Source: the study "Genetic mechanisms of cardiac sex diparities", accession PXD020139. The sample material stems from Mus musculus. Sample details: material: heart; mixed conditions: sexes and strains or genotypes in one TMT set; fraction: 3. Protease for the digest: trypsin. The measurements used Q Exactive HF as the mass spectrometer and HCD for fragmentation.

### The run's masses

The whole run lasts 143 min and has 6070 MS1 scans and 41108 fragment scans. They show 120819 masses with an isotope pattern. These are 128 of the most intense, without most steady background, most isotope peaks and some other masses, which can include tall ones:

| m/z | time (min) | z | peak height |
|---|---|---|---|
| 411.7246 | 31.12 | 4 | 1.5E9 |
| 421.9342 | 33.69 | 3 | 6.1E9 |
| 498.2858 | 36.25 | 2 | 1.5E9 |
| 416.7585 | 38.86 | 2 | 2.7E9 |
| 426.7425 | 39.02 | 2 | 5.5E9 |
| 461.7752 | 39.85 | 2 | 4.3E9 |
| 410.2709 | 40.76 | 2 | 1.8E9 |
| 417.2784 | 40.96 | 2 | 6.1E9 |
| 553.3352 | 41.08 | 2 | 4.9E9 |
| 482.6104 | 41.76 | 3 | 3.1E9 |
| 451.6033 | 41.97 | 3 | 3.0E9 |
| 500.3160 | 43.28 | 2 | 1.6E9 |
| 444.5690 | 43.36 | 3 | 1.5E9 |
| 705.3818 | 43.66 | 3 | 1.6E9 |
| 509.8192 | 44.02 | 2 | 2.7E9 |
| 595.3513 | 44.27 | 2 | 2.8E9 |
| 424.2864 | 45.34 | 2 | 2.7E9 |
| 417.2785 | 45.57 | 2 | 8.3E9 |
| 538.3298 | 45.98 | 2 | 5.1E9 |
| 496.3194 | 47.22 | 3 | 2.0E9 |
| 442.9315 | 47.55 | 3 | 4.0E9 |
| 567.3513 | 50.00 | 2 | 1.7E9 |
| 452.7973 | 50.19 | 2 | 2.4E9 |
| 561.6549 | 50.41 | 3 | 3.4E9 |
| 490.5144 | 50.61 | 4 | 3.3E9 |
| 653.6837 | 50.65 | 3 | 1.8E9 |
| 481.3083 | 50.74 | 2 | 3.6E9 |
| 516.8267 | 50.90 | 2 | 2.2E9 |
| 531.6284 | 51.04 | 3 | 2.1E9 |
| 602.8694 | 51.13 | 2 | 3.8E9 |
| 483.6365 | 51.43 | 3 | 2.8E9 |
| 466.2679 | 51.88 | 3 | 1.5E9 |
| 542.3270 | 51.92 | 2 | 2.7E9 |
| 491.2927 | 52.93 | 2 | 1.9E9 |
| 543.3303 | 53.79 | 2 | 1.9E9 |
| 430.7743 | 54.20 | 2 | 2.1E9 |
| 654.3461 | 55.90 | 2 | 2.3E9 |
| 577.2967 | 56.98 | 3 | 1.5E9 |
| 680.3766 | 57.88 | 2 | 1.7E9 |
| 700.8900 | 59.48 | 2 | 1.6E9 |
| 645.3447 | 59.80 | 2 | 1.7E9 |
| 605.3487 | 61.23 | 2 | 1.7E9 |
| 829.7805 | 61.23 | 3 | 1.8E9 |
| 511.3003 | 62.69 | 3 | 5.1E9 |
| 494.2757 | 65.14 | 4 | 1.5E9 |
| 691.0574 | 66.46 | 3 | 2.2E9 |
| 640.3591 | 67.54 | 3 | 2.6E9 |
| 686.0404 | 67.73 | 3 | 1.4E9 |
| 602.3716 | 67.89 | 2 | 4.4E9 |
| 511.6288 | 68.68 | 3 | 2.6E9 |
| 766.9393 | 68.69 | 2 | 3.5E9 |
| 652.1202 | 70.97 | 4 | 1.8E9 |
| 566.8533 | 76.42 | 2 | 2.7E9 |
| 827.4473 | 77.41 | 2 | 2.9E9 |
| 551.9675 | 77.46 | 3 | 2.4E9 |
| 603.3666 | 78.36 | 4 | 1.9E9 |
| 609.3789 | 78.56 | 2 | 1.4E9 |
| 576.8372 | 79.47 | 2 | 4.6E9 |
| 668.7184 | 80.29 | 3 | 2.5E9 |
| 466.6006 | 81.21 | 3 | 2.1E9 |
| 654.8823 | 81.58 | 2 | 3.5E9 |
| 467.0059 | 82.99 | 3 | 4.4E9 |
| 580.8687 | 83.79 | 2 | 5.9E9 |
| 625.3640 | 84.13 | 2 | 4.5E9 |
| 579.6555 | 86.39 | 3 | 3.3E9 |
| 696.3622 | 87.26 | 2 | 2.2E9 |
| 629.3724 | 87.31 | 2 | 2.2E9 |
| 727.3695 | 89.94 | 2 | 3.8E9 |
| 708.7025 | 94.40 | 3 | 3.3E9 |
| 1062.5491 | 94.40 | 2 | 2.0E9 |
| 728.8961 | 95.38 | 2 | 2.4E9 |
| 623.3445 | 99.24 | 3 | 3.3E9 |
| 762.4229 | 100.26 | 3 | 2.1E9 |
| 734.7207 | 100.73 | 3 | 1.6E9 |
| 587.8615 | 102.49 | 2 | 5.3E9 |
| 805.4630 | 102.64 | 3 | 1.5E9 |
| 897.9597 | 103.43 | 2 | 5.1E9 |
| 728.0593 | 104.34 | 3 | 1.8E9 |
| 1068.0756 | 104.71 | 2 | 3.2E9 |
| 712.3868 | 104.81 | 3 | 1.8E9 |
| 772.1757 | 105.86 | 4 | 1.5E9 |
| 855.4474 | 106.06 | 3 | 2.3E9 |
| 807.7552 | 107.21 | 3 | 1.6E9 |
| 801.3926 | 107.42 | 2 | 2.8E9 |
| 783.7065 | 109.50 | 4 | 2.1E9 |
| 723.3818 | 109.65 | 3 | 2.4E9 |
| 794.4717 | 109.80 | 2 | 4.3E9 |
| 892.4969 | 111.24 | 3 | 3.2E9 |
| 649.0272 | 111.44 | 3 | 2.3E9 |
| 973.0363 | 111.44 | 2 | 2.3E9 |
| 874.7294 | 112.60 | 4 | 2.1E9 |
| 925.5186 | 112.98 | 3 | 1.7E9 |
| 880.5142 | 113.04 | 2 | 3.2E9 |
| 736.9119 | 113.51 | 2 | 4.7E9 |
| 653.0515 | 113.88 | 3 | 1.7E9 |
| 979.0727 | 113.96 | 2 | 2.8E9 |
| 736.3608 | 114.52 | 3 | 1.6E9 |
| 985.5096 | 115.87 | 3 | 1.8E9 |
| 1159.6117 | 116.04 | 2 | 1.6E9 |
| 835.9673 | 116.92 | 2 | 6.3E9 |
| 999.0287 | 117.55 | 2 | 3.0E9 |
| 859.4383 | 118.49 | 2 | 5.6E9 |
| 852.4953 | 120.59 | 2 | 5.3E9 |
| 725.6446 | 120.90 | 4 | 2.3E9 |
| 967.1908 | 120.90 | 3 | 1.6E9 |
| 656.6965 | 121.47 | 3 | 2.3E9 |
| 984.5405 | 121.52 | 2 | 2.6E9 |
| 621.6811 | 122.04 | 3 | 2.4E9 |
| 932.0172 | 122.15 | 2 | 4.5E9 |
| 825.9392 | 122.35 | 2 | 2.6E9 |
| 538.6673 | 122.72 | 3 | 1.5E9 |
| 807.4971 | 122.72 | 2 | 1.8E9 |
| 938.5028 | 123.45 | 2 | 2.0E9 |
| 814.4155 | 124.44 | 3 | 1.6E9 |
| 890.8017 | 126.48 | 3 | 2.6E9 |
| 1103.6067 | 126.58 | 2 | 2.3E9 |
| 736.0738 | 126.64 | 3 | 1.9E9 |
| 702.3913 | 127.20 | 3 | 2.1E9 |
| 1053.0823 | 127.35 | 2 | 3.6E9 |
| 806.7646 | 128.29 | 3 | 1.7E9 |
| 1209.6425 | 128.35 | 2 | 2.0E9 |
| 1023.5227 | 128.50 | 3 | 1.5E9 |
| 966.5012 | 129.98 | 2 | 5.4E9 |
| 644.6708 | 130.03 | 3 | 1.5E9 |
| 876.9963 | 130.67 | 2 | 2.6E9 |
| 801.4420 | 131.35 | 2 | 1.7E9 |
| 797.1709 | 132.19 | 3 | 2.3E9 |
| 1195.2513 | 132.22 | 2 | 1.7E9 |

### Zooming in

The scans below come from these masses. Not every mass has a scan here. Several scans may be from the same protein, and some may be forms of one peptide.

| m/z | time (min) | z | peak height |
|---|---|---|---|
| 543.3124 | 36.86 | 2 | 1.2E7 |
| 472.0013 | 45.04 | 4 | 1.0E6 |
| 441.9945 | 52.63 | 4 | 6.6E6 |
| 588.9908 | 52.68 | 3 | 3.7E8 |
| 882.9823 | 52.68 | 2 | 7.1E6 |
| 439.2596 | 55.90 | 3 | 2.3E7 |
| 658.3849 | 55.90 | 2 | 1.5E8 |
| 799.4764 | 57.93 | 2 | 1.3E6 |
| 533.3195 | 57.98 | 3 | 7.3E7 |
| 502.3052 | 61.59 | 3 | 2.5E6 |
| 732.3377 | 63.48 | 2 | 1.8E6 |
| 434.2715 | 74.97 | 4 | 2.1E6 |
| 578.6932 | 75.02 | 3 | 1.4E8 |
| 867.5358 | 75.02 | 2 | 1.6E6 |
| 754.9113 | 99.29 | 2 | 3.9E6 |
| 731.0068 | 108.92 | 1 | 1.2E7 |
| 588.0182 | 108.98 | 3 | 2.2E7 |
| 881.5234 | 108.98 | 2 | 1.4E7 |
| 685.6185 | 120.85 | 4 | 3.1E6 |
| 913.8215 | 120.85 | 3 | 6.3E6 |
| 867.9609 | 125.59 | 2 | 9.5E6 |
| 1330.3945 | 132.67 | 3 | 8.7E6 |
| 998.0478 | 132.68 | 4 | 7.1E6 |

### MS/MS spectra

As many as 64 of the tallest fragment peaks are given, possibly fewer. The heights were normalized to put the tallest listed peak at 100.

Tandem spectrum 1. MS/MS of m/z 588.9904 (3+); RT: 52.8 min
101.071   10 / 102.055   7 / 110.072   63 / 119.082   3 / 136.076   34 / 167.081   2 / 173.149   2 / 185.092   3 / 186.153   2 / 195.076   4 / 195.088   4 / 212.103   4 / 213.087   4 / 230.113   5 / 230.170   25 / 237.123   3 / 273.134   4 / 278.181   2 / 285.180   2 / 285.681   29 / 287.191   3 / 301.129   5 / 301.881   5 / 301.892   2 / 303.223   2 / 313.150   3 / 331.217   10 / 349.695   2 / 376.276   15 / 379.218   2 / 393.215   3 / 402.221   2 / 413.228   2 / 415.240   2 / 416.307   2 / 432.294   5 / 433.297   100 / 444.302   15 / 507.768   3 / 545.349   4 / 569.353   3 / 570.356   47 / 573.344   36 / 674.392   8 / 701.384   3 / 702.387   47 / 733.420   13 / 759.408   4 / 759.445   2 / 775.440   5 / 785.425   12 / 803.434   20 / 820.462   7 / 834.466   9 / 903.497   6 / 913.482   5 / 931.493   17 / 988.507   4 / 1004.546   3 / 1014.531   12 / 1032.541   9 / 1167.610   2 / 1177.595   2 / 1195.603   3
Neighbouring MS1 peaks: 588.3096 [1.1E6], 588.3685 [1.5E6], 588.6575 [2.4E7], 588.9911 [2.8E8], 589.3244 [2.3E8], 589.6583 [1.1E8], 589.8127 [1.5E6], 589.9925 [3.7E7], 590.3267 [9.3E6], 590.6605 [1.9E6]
Peaks accounted for: 101.071 = immonium Q; 102.055 = immonium E; 110.072 = immonium H; 136.076 = immonium Y; 195.088 = internal-HG; 212.103 = internal-TQ-H2O; 230.113 = internal-TQ; 230.170 = cleaved tag; 273.134 = internal-YH-CO; 285.681 = y3^2; 301.129 = internal-YH; 303.223 = a1; 331.217 = b1; 376.276 = y1; 416.307 = a2; 433.297 = y2; 444.302 = b2; 545.349 = a3; 570.356 = y3; 573.344 = b3; 674.392 = a4; 702.387 = b4; 733.420 = y4; 775.440 = a5; 785.425 = b5-H2O; 803.434 = b5; 834.466 = y5; 903.497 = a6; 913.482 = b6-H2O; 931.493 = b6; 1004.546 = a7; 1014.531 = b7-H2O; 1032.541 = b7; 1167.610 = a8; 1177.595 = b8-H2O; 1195.603 = b8
Possible identities: {"[TMT6plex]-TLEETQTYHGK[TMT6plex]": "confident, 99%"}
From: Myomesin-1 (Myom1, Q62234)

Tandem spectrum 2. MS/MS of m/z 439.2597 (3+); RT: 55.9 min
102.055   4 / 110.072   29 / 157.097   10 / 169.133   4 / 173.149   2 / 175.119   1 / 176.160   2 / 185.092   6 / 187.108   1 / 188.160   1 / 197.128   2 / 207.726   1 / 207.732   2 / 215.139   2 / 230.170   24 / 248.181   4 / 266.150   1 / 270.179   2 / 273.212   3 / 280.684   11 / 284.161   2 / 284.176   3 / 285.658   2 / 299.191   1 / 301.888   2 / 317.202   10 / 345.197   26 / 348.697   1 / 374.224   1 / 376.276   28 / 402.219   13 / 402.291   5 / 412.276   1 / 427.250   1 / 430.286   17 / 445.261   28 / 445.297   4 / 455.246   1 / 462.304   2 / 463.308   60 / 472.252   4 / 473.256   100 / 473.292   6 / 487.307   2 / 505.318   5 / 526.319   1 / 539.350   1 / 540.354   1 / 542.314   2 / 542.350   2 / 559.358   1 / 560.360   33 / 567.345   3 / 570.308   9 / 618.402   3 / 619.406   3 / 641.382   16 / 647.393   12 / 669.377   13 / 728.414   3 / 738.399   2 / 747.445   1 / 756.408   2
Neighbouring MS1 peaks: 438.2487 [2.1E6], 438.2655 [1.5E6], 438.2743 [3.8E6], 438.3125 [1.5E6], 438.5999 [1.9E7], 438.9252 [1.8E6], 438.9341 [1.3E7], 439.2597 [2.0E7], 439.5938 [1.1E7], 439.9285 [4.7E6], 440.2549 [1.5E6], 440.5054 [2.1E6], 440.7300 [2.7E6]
Peaks accounted for: 157.097 = internal-SP-CO; 169.133 = internal-PV-CO; 185.092 = internal-SP; 187.108 = internal-VS; 197.128 = internal-PV; 230.170 = cleaved tag; 266.150 = internal-PVS-H2O; 280.684 = y3^2; 284.161 = internal-PVS; 317.202 = a1; 345.197 = b1; 374.224 = a2; 376.276 = y1; 402.219 = b2; 445.261 = a3; 445.297 = y2-H2O; 455.246 = b3-H2O; 463.308 = y2; 473.256 = b3; 542.314 = a4; 542.350 = y3-H2O; 560.360 = y3; 570.308 = b4; 641.382 = a5; 647.393 = y4; 669.377 = b5; 728.414 = a6; 738.399 = b6-H2O; 756.408 = b6
Possible identities: {"[TMT6plex]-N[Deamidated]GAPVSPSK[TMT6plex]": "confident, 99%"}
From: Myomesin-1 (Myom1, Q62234)

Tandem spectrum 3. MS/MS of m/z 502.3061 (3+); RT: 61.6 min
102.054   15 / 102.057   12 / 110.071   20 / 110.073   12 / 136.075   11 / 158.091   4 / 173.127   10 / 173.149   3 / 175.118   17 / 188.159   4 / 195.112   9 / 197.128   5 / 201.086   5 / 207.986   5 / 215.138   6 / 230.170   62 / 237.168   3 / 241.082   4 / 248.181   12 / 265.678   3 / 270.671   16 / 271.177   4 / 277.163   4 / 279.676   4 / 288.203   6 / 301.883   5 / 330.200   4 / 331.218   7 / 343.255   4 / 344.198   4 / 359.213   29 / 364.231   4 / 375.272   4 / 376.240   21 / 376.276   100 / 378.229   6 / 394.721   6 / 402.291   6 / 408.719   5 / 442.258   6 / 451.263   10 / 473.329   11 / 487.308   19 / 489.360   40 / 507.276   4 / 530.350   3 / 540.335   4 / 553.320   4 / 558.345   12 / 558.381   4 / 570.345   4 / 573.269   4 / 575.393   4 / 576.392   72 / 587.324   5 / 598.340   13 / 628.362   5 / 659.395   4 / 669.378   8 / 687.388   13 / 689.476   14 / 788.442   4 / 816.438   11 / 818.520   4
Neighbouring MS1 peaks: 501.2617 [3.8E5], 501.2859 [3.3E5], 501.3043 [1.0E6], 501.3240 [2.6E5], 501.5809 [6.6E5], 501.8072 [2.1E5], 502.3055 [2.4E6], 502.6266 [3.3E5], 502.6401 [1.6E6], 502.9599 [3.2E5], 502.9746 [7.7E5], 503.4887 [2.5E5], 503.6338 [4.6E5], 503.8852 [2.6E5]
Peaks accounted for: 102.054 = a1; 201.086 = internal-AE; 230.170 = cleaved tag; 270.671 = b3-H2O^2; 279.676 = b3^2; 344.198 = b4^2; 376.276 = y1; 408.719 = b5^2; 487.308 = b2; 489.360 = y2; 530.350 = a3; 540.335 = b3-H2O; 558.345 = b3; 558.381 = y3-H2O; 576.392 = y3; 659.395 = a4; 669.378 = b4-H2O; 687.388 = b4; 689.476 = y4; 816.438 = b5; 818.520 = y5
Possible identities: {"EK[TMT6plex]AEELSLK[TMT6plex]": "confident, 98%"}
From: Myomesin-1 (Myom1, Q62234)

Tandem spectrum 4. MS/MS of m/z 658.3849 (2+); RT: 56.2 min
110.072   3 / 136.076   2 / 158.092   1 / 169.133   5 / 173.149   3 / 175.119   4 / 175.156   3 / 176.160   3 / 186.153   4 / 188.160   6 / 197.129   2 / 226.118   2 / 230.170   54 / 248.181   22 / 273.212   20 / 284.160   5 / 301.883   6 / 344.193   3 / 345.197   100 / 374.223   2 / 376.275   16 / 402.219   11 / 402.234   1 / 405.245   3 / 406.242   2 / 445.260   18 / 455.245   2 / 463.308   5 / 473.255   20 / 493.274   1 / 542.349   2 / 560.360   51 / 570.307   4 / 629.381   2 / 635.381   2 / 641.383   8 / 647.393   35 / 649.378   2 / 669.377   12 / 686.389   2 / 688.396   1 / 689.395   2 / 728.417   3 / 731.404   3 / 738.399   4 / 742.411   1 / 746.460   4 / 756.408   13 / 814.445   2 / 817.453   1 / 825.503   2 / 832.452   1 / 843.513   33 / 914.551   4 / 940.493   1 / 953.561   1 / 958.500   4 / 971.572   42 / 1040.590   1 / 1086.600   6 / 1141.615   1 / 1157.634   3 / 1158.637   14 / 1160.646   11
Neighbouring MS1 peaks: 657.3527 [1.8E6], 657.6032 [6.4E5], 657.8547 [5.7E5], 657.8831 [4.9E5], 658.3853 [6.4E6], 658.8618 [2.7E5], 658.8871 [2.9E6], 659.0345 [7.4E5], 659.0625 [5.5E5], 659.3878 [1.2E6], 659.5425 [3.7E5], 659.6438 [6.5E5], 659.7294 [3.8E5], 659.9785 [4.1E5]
The same neutral mass as scan 2, at another charge and at about the same time. The peaks in common include scan 2's b3, b4, b5, b6, y1, y2, y3 and y4.
Peaks accounted for: 169.133 = internal-PV-CO; 197.129 = internal-PV; 226.118 = internal-GAP; 230.170 = cleaved tag; 284.160 = internal-PVS; 345.197 = b1; 374.223 = a2; 376.275 = y1; 402.219 = b2; 445.260 = a3; 455.245 = b3-H2O; 463.308 = y2; 473.255 = b3; 542.349 = y3-H2O; 560.360 = y3; 570.307 = b4; 629.381 = y4-H2O; 641.383 = a5; 647.393 = y4; 649.378 = p-H2O^2; 669.377 = b5; 728.417 = a6; 738.399 = b6-H2O; 746.460 = y5; 756.408 = b6; 825.503 = y6-H2O; 843.513 = y6; 914.551 = y7; 940.493 = b8; 953.561 = y8-H2O; 971.572 = y8
Possible identities: {"[TMT6plex]-N[Deamidated]GAPVSPSK[TMT6plex]": "confident, 99%"}
From: Myomesin-1 (Myom1, Q62234)

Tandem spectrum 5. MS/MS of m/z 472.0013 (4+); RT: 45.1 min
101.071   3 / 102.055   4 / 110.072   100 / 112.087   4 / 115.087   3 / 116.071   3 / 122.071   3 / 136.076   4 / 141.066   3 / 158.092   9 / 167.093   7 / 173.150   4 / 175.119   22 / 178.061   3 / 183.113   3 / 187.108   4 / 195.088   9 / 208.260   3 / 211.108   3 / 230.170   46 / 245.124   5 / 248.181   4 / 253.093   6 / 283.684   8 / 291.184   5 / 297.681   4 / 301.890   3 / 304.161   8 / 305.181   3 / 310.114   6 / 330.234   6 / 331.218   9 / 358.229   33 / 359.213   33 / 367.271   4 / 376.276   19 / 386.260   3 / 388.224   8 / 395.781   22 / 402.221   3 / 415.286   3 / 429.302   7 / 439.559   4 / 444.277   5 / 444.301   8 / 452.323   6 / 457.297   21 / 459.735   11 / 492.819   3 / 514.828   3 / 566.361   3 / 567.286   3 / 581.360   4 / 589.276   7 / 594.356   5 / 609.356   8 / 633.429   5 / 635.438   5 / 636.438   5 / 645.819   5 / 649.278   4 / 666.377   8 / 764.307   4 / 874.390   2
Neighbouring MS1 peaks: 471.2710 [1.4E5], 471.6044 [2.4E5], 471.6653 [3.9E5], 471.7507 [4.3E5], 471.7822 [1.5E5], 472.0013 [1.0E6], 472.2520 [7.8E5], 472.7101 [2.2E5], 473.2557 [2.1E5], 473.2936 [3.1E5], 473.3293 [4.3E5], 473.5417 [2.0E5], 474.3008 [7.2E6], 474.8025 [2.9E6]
Peaks accounted for: 101.071 = immonium Q; 102.055 = immonium E; 110.072 = immonium H; 112.087 = immonium R-NH3; 158.092 = y1-NH3; 175.119 = y1; 230.170 = cleaved tag; 297.681 = b3^2; 304.161 = y2; 330.234 = a1; 358.229 = b1; 429.302 = a2; 457.297 = b2; 566.361 = a3; 589.276 = y10^2; 594.356 = b3; 609.356 = b9-H2O^2; 645.819 = y11^2; 649.278 = y5; 764.307 = y6
Possible identities: {"[TMT6plex]-QVHISGIRDSEEER as its M+1 isotope": "confident, 99%"}
From: Myomesin-1 (Myom1, Q62234)

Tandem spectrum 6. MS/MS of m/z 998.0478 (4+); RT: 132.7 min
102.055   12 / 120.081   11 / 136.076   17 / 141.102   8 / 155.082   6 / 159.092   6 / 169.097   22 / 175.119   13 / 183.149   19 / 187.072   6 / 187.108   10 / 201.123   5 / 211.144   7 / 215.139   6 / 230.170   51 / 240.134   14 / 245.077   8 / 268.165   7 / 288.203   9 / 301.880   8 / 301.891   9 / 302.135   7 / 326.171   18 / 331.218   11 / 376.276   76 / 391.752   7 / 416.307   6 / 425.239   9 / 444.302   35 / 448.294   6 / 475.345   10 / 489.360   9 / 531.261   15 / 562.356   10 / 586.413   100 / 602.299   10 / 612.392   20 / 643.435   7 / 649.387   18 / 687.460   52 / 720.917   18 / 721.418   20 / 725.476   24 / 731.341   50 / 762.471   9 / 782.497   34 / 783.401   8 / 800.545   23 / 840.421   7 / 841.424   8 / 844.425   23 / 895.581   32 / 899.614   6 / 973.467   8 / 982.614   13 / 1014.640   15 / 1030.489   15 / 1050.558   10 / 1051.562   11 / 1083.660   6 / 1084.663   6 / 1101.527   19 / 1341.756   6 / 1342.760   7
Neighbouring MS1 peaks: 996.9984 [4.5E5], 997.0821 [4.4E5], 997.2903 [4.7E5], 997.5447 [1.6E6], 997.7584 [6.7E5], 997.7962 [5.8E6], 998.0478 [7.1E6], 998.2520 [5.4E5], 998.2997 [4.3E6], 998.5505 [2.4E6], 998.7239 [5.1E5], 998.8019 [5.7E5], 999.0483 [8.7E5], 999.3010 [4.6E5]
Peaks accounted for: 102.055 = immonium E; 136.076 = immonium Y; 159.092 = immonium W; 230.170 = cleaved tag; 240.134 = internal-APA; 326.171 = internal-PLD; 376.276 = y1; 425.239 = internal-PLDV; 531.261 = b3; 562.356 = y2; 602.299 = b4; 649.387 = y3; 731.341 = b5; 762.471 = y4; 844.425 = b6; 973.467 = b7; 1030.489 = b8; 1101.527 = b9
Possible identities: {"[TMT6plex]-DADAEIEGAPAAPLDVVSLDANK[TMT6plex]DYIIISWK[TMT6plex] as its M+2 isotope": "probable, 90%"}
From: Myomesin-1 (Myom1, Q62234)

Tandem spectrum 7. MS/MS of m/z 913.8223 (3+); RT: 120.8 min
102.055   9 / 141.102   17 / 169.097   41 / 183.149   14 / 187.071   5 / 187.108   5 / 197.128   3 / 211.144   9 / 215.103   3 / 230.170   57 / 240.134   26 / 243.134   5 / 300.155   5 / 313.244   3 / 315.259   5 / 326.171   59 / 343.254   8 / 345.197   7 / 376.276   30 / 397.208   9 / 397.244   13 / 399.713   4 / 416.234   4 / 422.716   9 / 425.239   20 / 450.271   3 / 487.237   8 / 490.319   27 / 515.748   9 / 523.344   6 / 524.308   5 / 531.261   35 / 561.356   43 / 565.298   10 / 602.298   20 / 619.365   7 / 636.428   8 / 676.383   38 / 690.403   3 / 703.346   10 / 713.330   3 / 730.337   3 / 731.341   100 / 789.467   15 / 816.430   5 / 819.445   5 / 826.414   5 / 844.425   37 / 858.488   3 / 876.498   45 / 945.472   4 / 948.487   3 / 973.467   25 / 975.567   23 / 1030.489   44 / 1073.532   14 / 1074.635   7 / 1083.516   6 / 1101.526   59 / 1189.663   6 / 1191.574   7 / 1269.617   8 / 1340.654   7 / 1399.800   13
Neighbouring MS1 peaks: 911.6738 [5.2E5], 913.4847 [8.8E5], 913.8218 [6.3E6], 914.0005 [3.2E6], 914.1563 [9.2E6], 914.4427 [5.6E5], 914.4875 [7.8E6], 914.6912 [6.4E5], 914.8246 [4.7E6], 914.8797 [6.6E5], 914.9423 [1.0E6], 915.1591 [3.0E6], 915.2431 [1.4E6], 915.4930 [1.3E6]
Peaks accounted for: 102.055 = immonium E; 141.102 = internal-AP-CO; 169.097 = internal-AP; 183.149 = internal-PL-CO; 187.071 = internal-AD; 187.108 = internal-VS; 211.144 = internal-PL; 215.103 = internal-DV; 230.170 = cleaved tag; 240.134 = internal-APA; 243.134 = internal-EI; 300.155 = internal-IEG; 326.171 = internal-PLD; 345.197 = b1; 376.276 = y1; 397.208 = internal-APLD; 416.234 = b2; 425.239 = internal-PLDV; 450.271 = internal-PAAPL; 490.319 = y2; 524.308 = internal-PLDVV; 531.261 = b3; 561.356 = y3; 565.298 = internal-PAAPLD; 602.298 = b4; 676.383 = y4; 703.346 = a5; 713.330 = b5-H2O; 731.341 = b5; 789.467 = y5; 816.430 = a6; 826.414 = b6-H2O; 844.425 = b6; 858.488 = y6-H2O; 876.498 = y6; 945.472 = a7; 973.467 = b7; 975.567 = y7; 1030.489 = b8; 1073.532 = a9; 1074.635 = y8; 1083.516 = b9-H2O; 1101.526 = b9; 1189.663 = y9; 1269.617 = b11; 1340.654 = b12; 1399.800 = y11
Possible identities: {"[TMT6plex]-DADAEIEGAPAAPLDVVSLDANK[TMT6plex]": "confident, 99%"}
From: Myomesin-1 (Myom1, Q62234)

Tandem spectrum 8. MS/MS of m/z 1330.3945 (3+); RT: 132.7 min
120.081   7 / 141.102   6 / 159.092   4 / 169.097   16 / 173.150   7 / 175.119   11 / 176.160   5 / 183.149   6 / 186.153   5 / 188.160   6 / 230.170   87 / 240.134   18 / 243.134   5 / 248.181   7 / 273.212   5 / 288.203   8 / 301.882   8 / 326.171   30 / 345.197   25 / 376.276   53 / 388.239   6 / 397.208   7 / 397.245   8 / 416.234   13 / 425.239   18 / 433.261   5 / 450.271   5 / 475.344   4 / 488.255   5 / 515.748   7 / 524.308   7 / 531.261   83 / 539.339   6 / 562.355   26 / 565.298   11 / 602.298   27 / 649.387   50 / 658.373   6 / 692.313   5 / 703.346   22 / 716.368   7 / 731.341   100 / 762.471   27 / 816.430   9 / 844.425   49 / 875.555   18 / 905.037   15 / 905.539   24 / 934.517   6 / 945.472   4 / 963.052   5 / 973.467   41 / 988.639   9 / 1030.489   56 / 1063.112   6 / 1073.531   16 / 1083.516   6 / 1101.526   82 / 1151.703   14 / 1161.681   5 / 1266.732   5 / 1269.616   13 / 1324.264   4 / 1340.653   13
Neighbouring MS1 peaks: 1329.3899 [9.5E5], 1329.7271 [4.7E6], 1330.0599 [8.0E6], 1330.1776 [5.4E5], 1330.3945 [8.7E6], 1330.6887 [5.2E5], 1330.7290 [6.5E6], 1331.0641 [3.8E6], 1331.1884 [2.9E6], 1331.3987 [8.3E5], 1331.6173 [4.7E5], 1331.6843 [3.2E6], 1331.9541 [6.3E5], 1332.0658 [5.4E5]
Peaks accounted for: 141.102 = internal-AP-CO; 159.092 = immonium W; 169.097 = internal-AP; 230.170 = cleaved tag; 240.134 = internal-APA; 243.134 = internal-EI; 326.171 = internal-PLD; 345.197 = b1; 376.276 = y1; 388.239 = a2; 397.208 = internal-APLD; 416.234 = b2; 425.239 = internal-PLDV; 450.271 = internal-PAAPL; 524.308 = internal-PLDVV; 531.261 = b3; 562.355 = y2; 565.298 = internal-PAAPLD; 602.298 = b4; 649.387 = y3; 658.373 = internal-DANK[TMT6plex]; 703.346 = a5; 731.341 = b5; 762.471 = y4; 816.430 = a6; 844.425 = b6; 875.555 = y5; 905.037 = y11^2; 905.539 = y11^2+i; 945.472 = a7; 973.467 = b7; 988.639 = y6; 1030.489 = b8; 1073.531 = a9; 1083.516 = b9-H2O; 1101.526 = b9; 1151.703 = y7; 1161.681 = y16^2; 1266.732 = y8; 1269.616 = b11; 1324.264 = y19^2; 1340.653 = b12
Possible identities: {"[TMT6plex]-DADAEIEGAPAAPLDVVSLDANK[TMT6plex]DYIIISWK[TMT6plex] as its M+2 isotope": "confident, 99%"}
From: Myomesin-1 (Myom1, Q62234)

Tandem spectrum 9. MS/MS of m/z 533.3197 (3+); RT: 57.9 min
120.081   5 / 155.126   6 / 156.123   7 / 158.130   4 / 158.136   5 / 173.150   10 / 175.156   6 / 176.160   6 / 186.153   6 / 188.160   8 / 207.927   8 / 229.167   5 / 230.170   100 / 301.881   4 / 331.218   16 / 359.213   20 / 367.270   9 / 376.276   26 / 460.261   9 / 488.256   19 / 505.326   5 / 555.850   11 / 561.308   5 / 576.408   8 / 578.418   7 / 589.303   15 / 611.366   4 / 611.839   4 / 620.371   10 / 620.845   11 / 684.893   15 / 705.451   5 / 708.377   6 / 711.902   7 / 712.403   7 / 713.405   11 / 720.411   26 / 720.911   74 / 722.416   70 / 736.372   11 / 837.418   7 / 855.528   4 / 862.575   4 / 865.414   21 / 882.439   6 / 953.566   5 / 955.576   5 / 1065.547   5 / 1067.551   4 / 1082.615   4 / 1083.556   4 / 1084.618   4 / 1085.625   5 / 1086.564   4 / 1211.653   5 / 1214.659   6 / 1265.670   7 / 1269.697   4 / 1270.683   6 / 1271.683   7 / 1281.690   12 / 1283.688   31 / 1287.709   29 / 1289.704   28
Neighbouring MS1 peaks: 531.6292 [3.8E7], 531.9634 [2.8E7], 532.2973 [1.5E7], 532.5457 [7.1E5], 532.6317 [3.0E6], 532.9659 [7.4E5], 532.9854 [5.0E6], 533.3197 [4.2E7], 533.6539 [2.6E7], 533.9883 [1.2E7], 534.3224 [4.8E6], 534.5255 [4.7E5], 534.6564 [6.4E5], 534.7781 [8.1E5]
Peaks accounted for: 120.081 = immonium F; 230.170 = cleaved tag; 331.218 = a1; 359.213 = b1; 367.270 = y2^2; 376.276 = y1; 460.261 = a2; 488.256 = b2; 505.326 = y4^2; 555.850 = y5^2; 561.308 = a3; 589.303 = b3; 611.366 = y6-H2O^2; 611.839 = b6^2; 620.371 = y6^2; 708.377 = a4; 736.372 = b4; 837.418 = a5; 862.575 = y3; 865.414 = b5
Possible identities: {"[TMT6plex]-EETFEK[TMT6plex]K[TMT6plex]": "confident, 99%"}
From: Myomesin-1 (Myom1, Q62234)

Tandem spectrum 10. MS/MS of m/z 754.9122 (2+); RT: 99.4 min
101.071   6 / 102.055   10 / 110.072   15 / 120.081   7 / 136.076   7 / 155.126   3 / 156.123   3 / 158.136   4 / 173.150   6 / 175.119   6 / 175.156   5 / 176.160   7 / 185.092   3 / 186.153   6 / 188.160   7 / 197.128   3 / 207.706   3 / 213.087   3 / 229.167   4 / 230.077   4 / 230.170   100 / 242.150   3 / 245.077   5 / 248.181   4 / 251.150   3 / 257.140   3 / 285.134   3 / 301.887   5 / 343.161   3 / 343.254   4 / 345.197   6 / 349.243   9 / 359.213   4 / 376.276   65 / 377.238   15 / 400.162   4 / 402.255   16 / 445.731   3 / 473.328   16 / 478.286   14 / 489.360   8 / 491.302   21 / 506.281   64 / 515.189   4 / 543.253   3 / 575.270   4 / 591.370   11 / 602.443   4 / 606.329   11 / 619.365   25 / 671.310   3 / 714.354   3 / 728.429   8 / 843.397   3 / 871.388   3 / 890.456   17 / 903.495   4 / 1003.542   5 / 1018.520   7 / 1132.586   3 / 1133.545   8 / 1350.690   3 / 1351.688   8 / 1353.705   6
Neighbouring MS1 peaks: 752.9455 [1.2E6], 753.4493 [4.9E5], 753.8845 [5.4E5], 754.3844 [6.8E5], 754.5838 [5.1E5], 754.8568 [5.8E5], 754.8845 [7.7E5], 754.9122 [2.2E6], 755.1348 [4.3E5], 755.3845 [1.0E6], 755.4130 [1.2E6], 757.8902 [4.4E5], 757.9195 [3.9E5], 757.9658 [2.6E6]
Peaks accounted for: 102.055 = immonium E; 110.072 = immonium H; 120.081 = immonium F; 230.170 = cleaved tag; 251.150 = internal-IH; 257.140 = internal-HF-CO; 285.134 = internal-HF; 349.243 = a1; 376.276 = y1; 377.238 = b1; 400.162 = internal-HFD; 445.731 = y5^2; 478.286 = a2; 491.302 = y2; 506.281 = b2; 515.189 = internal-HFDD; 591.370 = a3; 606.329 = y3; 619.365 = b3; 890.456 = y5; 903.495 = b5; 1003.542 = y6; 1018.520 = b6; 1132.586 = y7; 1133.545 = b7
Possible identities: {"[TMT6plex]-FEIHFDDK[TMT6plex]": "confident, 98%"}
From: Myomesin-1 (Myom1, Q62234)

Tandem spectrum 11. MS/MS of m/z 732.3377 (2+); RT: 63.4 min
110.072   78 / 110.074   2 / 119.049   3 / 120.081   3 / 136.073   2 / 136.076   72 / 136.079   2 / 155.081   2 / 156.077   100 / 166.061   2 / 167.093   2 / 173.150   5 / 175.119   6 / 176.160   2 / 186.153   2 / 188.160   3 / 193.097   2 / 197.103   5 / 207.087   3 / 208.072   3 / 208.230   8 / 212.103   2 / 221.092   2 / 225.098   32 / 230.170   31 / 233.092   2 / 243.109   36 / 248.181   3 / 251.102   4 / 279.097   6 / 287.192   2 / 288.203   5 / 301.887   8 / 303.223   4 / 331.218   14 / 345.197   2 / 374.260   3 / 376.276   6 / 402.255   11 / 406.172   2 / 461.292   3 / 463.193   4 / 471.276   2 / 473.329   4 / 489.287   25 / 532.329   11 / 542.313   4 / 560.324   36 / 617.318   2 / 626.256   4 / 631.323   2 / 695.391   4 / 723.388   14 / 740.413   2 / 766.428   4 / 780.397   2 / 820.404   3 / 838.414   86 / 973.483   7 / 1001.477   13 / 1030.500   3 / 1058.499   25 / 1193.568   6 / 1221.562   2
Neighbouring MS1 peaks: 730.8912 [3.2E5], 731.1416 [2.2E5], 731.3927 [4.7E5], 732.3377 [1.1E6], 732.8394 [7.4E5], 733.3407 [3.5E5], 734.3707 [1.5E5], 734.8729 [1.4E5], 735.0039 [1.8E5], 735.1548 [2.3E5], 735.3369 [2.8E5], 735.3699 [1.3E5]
Peaks accounted for: 110.072 = immonium H; 136.076 = immonium Y; 156.077 = y1; 193.097 = internal-YG-CO; 221.092 = internal-YG; 225.098 = y2-H2O; 230.170 = cleaved tag; 233.092 = internal-YS-H2O; 243.109 = y2; 251.102 = internal-YS; 279.097 = internal-YD; 303.223 = a1; 331.218 = b1; 374.260 = a2; 402.255 = b2; 406.172 = y3; 461.292 = a3; 463.193 = y4; 471.276 = b3-H2O; 489.287 = b3; 532.329 = a4; 542.313 = b4-H2O; 560.324 = b4; 626.256 = y5; 695.391 = a5; 723.388 = b5; 820.404 = b6-H2O; 838.414 = b6; 973.483 = a7; 1001.477 = b7; 1030.500 = a8; 1058.499 = b8; 1193.568 = a9; 1221.562 = b9
Possible identities: {"[TMT6plex]-TASAYDYGYSH": "confident, 99%"}
From: Myomesin-1 (Myom1, Q62234)

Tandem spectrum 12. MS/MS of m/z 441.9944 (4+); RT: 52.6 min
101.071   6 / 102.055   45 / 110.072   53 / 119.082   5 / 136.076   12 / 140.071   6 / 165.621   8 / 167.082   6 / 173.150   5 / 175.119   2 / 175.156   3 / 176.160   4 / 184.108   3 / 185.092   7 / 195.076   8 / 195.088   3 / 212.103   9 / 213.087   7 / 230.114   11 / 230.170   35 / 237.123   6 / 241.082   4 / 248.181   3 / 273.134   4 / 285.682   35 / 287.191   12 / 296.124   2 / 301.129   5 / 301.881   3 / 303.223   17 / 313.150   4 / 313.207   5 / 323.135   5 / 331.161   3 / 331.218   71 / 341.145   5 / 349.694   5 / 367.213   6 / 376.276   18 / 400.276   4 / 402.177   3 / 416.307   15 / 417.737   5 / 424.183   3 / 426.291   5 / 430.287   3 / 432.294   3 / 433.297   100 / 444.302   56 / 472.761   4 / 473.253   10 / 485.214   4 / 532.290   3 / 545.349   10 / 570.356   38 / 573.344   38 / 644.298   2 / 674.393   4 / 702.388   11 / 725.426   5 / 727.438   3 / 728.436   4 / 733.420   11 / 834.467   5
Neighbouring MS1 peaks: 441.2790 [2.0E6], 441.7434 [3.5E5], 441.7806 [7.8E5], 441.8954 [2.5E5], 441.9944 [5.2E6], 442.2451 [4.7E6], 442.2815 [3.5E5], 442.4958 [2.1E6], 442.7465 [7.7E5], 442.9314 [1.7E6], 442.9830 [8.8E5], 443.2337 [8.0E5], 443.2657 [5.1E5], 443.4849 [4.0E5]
Same neutral mass as scan 1, at another charge and at about the same time. The peaks in common include scan 1's b3, b4, y1, y2, y3, y3^2, y4 and y5.
Peaks accounted for: 101.071 = immonium Q; 102.055 = immonium E; 110.072 = immonium H; 136.076 = immonium Y; 195.088 = internal-HG; 212.103 = internal-TQ-H2O; 230.114 = internal-TQ; 230.170 = cleaved tag; 273.134 = internal-YH-CO; 285.682 = y3^2; 301.129 = internal-YH; 303.223 = a1; 313.150 = internal-TQT-H2O; 331.161 = internal-TQT; 331.218 = b1; 367.213 = y4^2; 376.276 = y1; 402.177 = internal-TYH; 416.307 = a2; 417.737 = y5^2; 426.291 = b2-H2O; 433.297 = y2; 444.302 = b2; 472.761 = y6-H2O^2; 473.253 = y6-NH3^2; 532.290 = y7^2; 545.349 = a3; 570.356 = y3; 573.344 = b3; 674.393 = a4; 702.388 = b4; 733.420 = y4; 834.467 = y5
Possible identities: {"[TMT6plex]-TLEETQTYHGK[TMT6plex]": "confident, 99%"}
From: Myomesin-1 (Myom1, Q62234)

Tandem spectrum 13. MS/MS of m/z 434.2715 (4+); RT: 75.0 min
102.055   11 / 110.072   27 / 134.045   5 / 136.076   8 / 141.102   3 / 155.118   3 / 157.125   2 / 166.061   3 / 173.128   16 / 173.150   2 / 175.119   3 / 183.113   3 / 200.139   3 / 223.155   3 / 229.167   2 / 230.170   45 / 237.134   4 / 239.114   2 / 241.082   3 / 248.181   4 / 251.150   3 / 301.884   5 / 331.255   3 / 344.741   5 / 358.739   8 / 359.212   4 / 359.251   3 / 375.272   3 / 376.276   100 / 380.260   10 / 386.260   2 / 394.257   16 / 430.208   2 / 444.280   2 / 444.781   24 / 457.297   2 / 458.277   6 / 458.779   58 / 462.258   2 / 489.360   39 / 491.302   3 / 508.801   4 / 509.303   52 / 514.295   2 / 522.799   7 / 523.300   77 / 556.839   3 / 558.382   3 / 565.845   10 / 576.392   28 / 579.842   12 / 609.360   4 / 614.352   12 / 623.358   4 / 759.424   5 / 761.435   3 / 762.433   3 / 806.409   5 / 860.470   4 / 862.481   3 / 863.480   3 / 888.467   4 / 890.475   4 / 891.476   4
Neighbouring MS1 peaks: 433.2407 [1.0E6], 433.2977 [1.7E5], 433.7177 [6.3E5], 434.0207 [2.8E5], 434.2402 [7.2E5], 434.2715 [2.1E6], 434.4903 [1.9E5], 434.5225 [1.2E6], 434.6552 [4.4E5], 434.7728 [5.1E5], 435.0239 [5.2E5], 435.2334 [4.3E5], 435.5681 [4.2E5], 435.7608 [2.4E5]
Against scan 3, this peptide measures about 229.16 Da heavier. Shared peaks include that scan's y1, y2 and y3. Moved by the same mass, divided by the ion's charge: scan 3's b3^2 to 394.257, b4^2 to 458.779, b5^2 to 523.300.
Peaks accounted for: 102.055 = immonium E; 230.170 = cleaved tag; 358.739 = b2^2; 359.212 = b1; 359.251 = y1-NH3; 376.276 = y1; 394.257 = b3^2; 458.779 = b4^2; 489.360 = y2; 514.295 = b5-H2O^2; 523.300 = b5^2; 558.382 = y3-H2O; 576.392 = y3; 579.842 = b6^2; 614.352 = b7-H2O^2; 623.358 = b7^2
Possible identities: {"[TMT6plex]-EK[TMT6plex]AEELSLK[TMT6plex]": "confident, 99%"}
From: Myomesin-1 (Myom1, Q62234)

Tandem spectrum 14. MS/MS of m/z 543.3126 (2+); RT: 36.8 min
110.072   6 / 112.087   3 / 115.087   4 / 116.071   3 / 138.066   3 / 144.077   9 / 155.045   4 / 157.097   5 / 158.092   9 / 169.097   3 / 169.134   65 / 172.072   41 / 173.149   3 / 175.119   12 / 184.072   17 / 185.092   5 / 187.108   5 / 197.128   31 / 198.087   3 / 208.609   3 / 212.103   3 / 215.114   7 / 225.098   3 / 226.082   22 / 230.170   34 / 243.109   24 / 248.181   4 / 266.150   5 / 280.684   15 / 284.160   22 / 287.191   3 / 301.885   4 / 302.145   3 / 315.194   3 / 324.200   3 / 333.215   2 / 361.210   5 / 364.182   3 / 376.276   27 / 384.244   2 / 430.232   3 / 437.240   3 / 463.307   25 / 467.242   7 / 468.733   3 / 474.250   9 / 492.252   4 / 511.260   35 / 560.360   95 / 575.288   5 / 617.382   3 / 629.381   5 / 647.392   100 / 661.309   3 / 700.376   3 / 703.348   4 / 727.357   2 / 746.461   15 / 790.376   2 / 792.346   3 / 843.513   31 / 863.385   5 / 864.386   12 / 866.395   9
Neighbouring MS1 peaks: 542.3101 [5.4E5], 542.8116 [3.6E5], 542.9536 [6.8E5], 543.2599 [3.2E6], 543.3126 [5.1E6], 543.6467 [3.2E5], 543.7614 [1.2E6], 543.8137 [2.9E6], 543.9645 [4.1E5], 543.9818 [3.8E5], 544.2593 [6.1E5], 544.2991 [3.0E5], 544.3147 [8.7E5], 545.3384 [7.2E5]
Compared with scan 4, this peptide measures about 230.14 Da lighter. Recurring here: scan 4's y1, y2, y3, y4, y5 and y6. Shifted by that mass: scan 4's b2 to 172.072, b3 to 243.109.
Peaks accounted for: 144.077 = a2; 155.045 = b2-NH3; 157.097 = internal-SP-CO; 169.097 = internal-AP; 169.134 = internal-PV-CO; 172.072 = b2; 185.092 = internal-SP; 187.108 = internal-VS; 197.128 = internal-PV; 215.114 = a3; 225.098 = b3-H2O; 226.082 = b3-NH3; 230.170 = cleaved tag; 243.109 = b3; 266.150 = internal-PVS-H2O; 284.160 = internal-PVS; 315.194 = y4-H2O^2; 324.200 = y4^2; 376.276 = y1; 463.307 = y2; 560.360 = y3; 629.381 = y4-H2O; 647.392 = y4; 746.461 = y5; 843.513 = y6
Possible identities: {"NGAPVSPSK[TMT6plex]": "confident, 99%"}
From: Myomesin-1 (Myom1, Q62234)

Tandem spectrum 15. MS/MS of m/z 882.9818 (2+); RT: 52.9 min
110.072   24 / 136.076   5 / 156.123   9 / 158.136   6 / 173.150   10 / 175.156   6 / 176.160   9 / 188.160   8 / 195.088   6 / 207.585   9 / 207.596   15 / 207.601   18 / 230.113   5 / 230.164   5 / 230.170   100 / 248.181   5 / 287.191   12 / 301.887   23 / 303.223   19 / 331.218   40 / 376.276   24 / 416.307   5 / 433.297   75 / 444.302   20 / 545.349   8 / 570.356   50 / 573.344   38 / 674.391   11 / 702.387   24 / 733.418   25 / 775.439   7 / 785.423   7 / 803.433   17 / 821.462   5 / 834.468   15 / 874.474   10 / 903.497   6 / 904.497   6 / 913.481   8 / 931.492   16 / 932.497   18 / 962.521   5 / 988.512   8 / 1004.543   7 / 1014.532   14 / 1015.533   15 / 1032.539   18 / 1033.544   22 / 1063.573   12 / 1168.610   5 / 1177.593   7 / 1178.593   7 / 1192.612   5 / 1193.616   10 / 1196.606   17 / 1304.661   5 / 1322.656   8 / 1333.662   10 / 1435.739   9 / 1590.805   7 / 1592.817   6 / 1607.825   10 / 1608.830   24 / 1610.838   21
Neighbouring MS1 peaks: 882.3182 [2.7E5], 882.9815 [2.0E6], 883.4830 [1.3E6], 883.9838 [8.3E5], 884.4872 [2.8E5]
The same neutral mass as scan 1, at another charge and at about the same time. The peaks in common include that scan's b5, b6, b7, y1, y2, y3, y4 and y5.
Peaks accounted for: 110.072 = immonium H; 136.076 = immonium Y; 195.088 = internal-HG; 230.113 = internal-TQ; 230.170 = cleaved tag; 303.223 = a1; 331.218 = b1; 376.276 = y1; 416.307 = a2; 433.297 = y2; 444.302 = b2; 545.349 = a3; 570.356 = y3; 573.344 = b3; 674.391 = a4; 702.387 = b4; 733.418 = y4; 775.439 = a5; 785.423 = b5-H2O; 803.433 = b5; 834.468 = y5; 874.474 = p-NH3^2; 903.497 = a6; 904.497 = a6+i; 913.481 = b6-H2O; 931.492 = b6; 932.497 = b6+i; 962.521 = y6; 1004.543 = a7; 1014.532 = b7-H2O; 1015.533 = b7-H2O+i; 1032.539 = b7; 1033.544 = b7+i; 1063.573 = y7; 1177.593 = b8-H2O; 1178.593 = b8-H2O+i; 1192.612 = y8
Possible identities: {"[TMT6plex]-TLEETQTYHGK[TMT6plex]": "confident, 99%"}
From: Myomesin-1 (Myom1, Q62234)

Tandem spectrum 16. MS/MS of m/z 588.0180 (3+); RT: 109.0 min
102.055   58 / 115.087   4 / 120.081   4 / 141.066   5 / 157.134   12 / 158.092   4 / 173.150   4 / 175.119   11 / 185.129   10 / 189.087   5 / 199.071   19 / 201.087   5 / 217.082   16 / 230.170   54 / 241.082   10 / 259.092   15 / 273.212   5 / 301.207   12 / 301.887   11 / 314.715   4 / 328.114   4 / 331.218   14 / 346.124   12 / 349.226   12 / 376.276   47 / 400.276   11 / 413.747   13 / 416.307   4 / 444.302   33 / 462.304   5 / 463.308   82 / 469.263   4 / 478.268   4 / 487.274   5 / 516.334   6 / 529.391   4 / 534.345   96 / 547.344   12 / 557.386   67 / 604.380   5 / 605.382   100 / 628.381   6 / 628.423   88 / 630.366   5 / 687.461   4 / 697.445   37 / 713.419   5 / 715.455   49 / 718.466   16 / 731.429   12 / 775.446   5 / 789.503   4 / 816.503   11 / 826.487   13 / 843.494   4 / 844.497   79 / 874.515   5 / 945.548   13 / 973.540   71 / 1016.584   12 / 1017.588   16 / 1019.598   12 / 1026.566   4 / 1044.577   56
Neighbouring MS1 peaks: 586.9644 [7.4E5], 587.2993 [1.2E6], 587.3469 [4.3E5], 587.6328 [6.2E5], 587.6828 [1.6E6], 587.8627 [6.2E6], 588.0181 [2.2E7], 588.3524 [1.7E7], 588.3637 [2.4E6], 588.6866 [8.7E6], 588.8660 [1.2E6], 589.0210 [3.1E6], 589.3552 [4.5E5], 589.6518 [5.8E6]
Peaks accounted for: 102.055 = immonium E; 157.134 = internal-LA-CO; 185.129 = internal-LA; 189.087 = internal-SE-CO; 199.071 = internal-SE-H2O; 201.087 = internal-EA; 217.082 = internal-SE; 230.170 = cleaved tag; 241.082 = internal-EE-H2O; 259.092 = internal-EE; 328.114 = internal-SEE-H2O; 331.218 = b1; 346.124 = internal-SEE; 376.276 = y1; 416.307 = a2; 444.302 = b2; 463.308 = y2; 516.334 = y3-H2O; 529.391 = a3; 534.345 = y3; 557.386 = b3; 605.382 = y4; 628.423 = b4; 687.461 = a5; 697.445 = b5-H2O; 715.455 = b5; 718.466 = y5; 789.503 = y6; 816.503 = a6; 826.487 = b6-H2O; 844.497 = b6; 945.548 = a7; 973.540 = b7; 1016.584 = a8; 1026.566 = b8-H2O; 1044.577 = b8
Possible identities: {"[TMT6plex]-TLLASEEAIAASK[TMT6plex]": "confident, 99%"}
From: Myomesin-1 (Myom1, Q62234)

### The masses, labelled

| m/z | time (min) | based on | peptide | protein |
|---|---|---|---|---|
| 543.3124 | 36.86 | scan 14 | NGAPVSPSK[TMT6plex] | Myom1 |
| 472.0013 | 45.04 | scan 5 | [TMT6plex]-QVHISGIRDSEEER as its M+1 isotope | Myom1 |
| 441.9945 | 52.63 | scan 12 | [TMT6plex]-TLEETQTYHGK[TMT6plex] | Myom1 |
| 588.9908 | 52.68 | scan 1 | [TMT6plex]-TLEETQTYHGK[TMT6plex] | Myom1 |
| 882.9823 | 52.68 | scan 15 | [TMT6plex]-TLEETQTYHGK[TMT6plex] | Myom1 |
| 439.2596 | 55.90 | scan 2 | [TMT6plex]-N[Deamidated]GAPVSPSK[TMT6plex] | Myom1 |
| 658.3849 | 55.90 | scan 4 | [TMT6plex]-N[Deamidated]GAPVSPSK[TMT6plex] | Myom1 |
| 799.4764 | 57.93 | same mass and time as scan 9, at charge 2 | [TMT6plex]-EETFEK[TMT6plex]K[TMT6plex] | Myom1 |
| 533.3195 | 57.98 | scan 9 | [TMT6plex]-EETFEK[TMT6plex]K[TMT6plex] | Myom1 |
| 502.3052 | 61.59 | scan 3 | EK[TMT6plex]AEELSLK[TMT6plex] | Myom1 |
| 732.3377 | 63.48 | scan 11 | [TMT6plex]-TASAYDYGYSH | Myom1 |
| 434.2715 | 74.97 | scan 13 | [TMT6plex]-EK[TMT6plex]AEELSLK[TMT6plex] | Myom1 |
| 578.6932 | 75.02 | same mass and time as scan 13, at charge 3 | [TMT6plex]-EK[TMT6plex]AEELSLK[TMT6plex] | Myom1 |
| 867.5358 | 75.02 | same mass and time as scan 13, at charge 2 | [TMT6plex]-EK[TMT6plex]AEELSLK[TMT6plex] | Myom1 |
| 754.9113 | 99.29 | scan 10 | [TMT6plex]-FEIHFDDK[TMT6plex] | Myom1 |
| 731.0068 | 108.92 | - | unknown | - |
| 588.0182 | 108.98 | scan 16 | [TMT6plex]-TLLASEEAIAASK[TMT6plex] | Myom1 |
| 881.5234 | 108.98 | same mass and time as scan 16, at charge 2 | [TMT6plex]-TLLASEEAIAASK[TMT6plex] | Myom1 |
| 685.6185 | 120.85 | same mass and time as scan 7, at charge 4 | [TMT6plex]-DADAEIEGAPAAPLDVVSLDANK[TMT6plex] | Myom1 |
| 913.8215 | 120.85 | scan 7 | [TMT6plex]-DADAEIEGAPAAPLDVVSLDANK[TMT6plex] | Myom1 |
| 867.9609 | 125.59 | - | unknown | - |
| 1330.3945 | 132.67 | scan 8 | [TMT6plex]-DADAEIEGAPAAPLDVVSLDANK[TMT6plex]DYIIISWK[TMT6plex] as its M+2 isotope | Myom1 |
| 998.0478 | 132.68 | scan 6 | [TMT6plex]-DADAEIEGAPAAPLDVVSLDANK[TMT6plex]DYIIISWK[TMT6plex] as its M+2 isotope | Myom1 |

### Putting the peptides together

- Scans 1, 2, 3, 4, 5, 6, 7, 8, 9, 10, 11, 12, 13, 14, 15 and 16: 10 peptides of Myomesin-1 (Myom1, Q62234). These scans cover residues 97-107, 156-169, 181-193, 214-220, 228-236, 238-248, 383-390, 426-434 and 481-511 of its 1667 residues.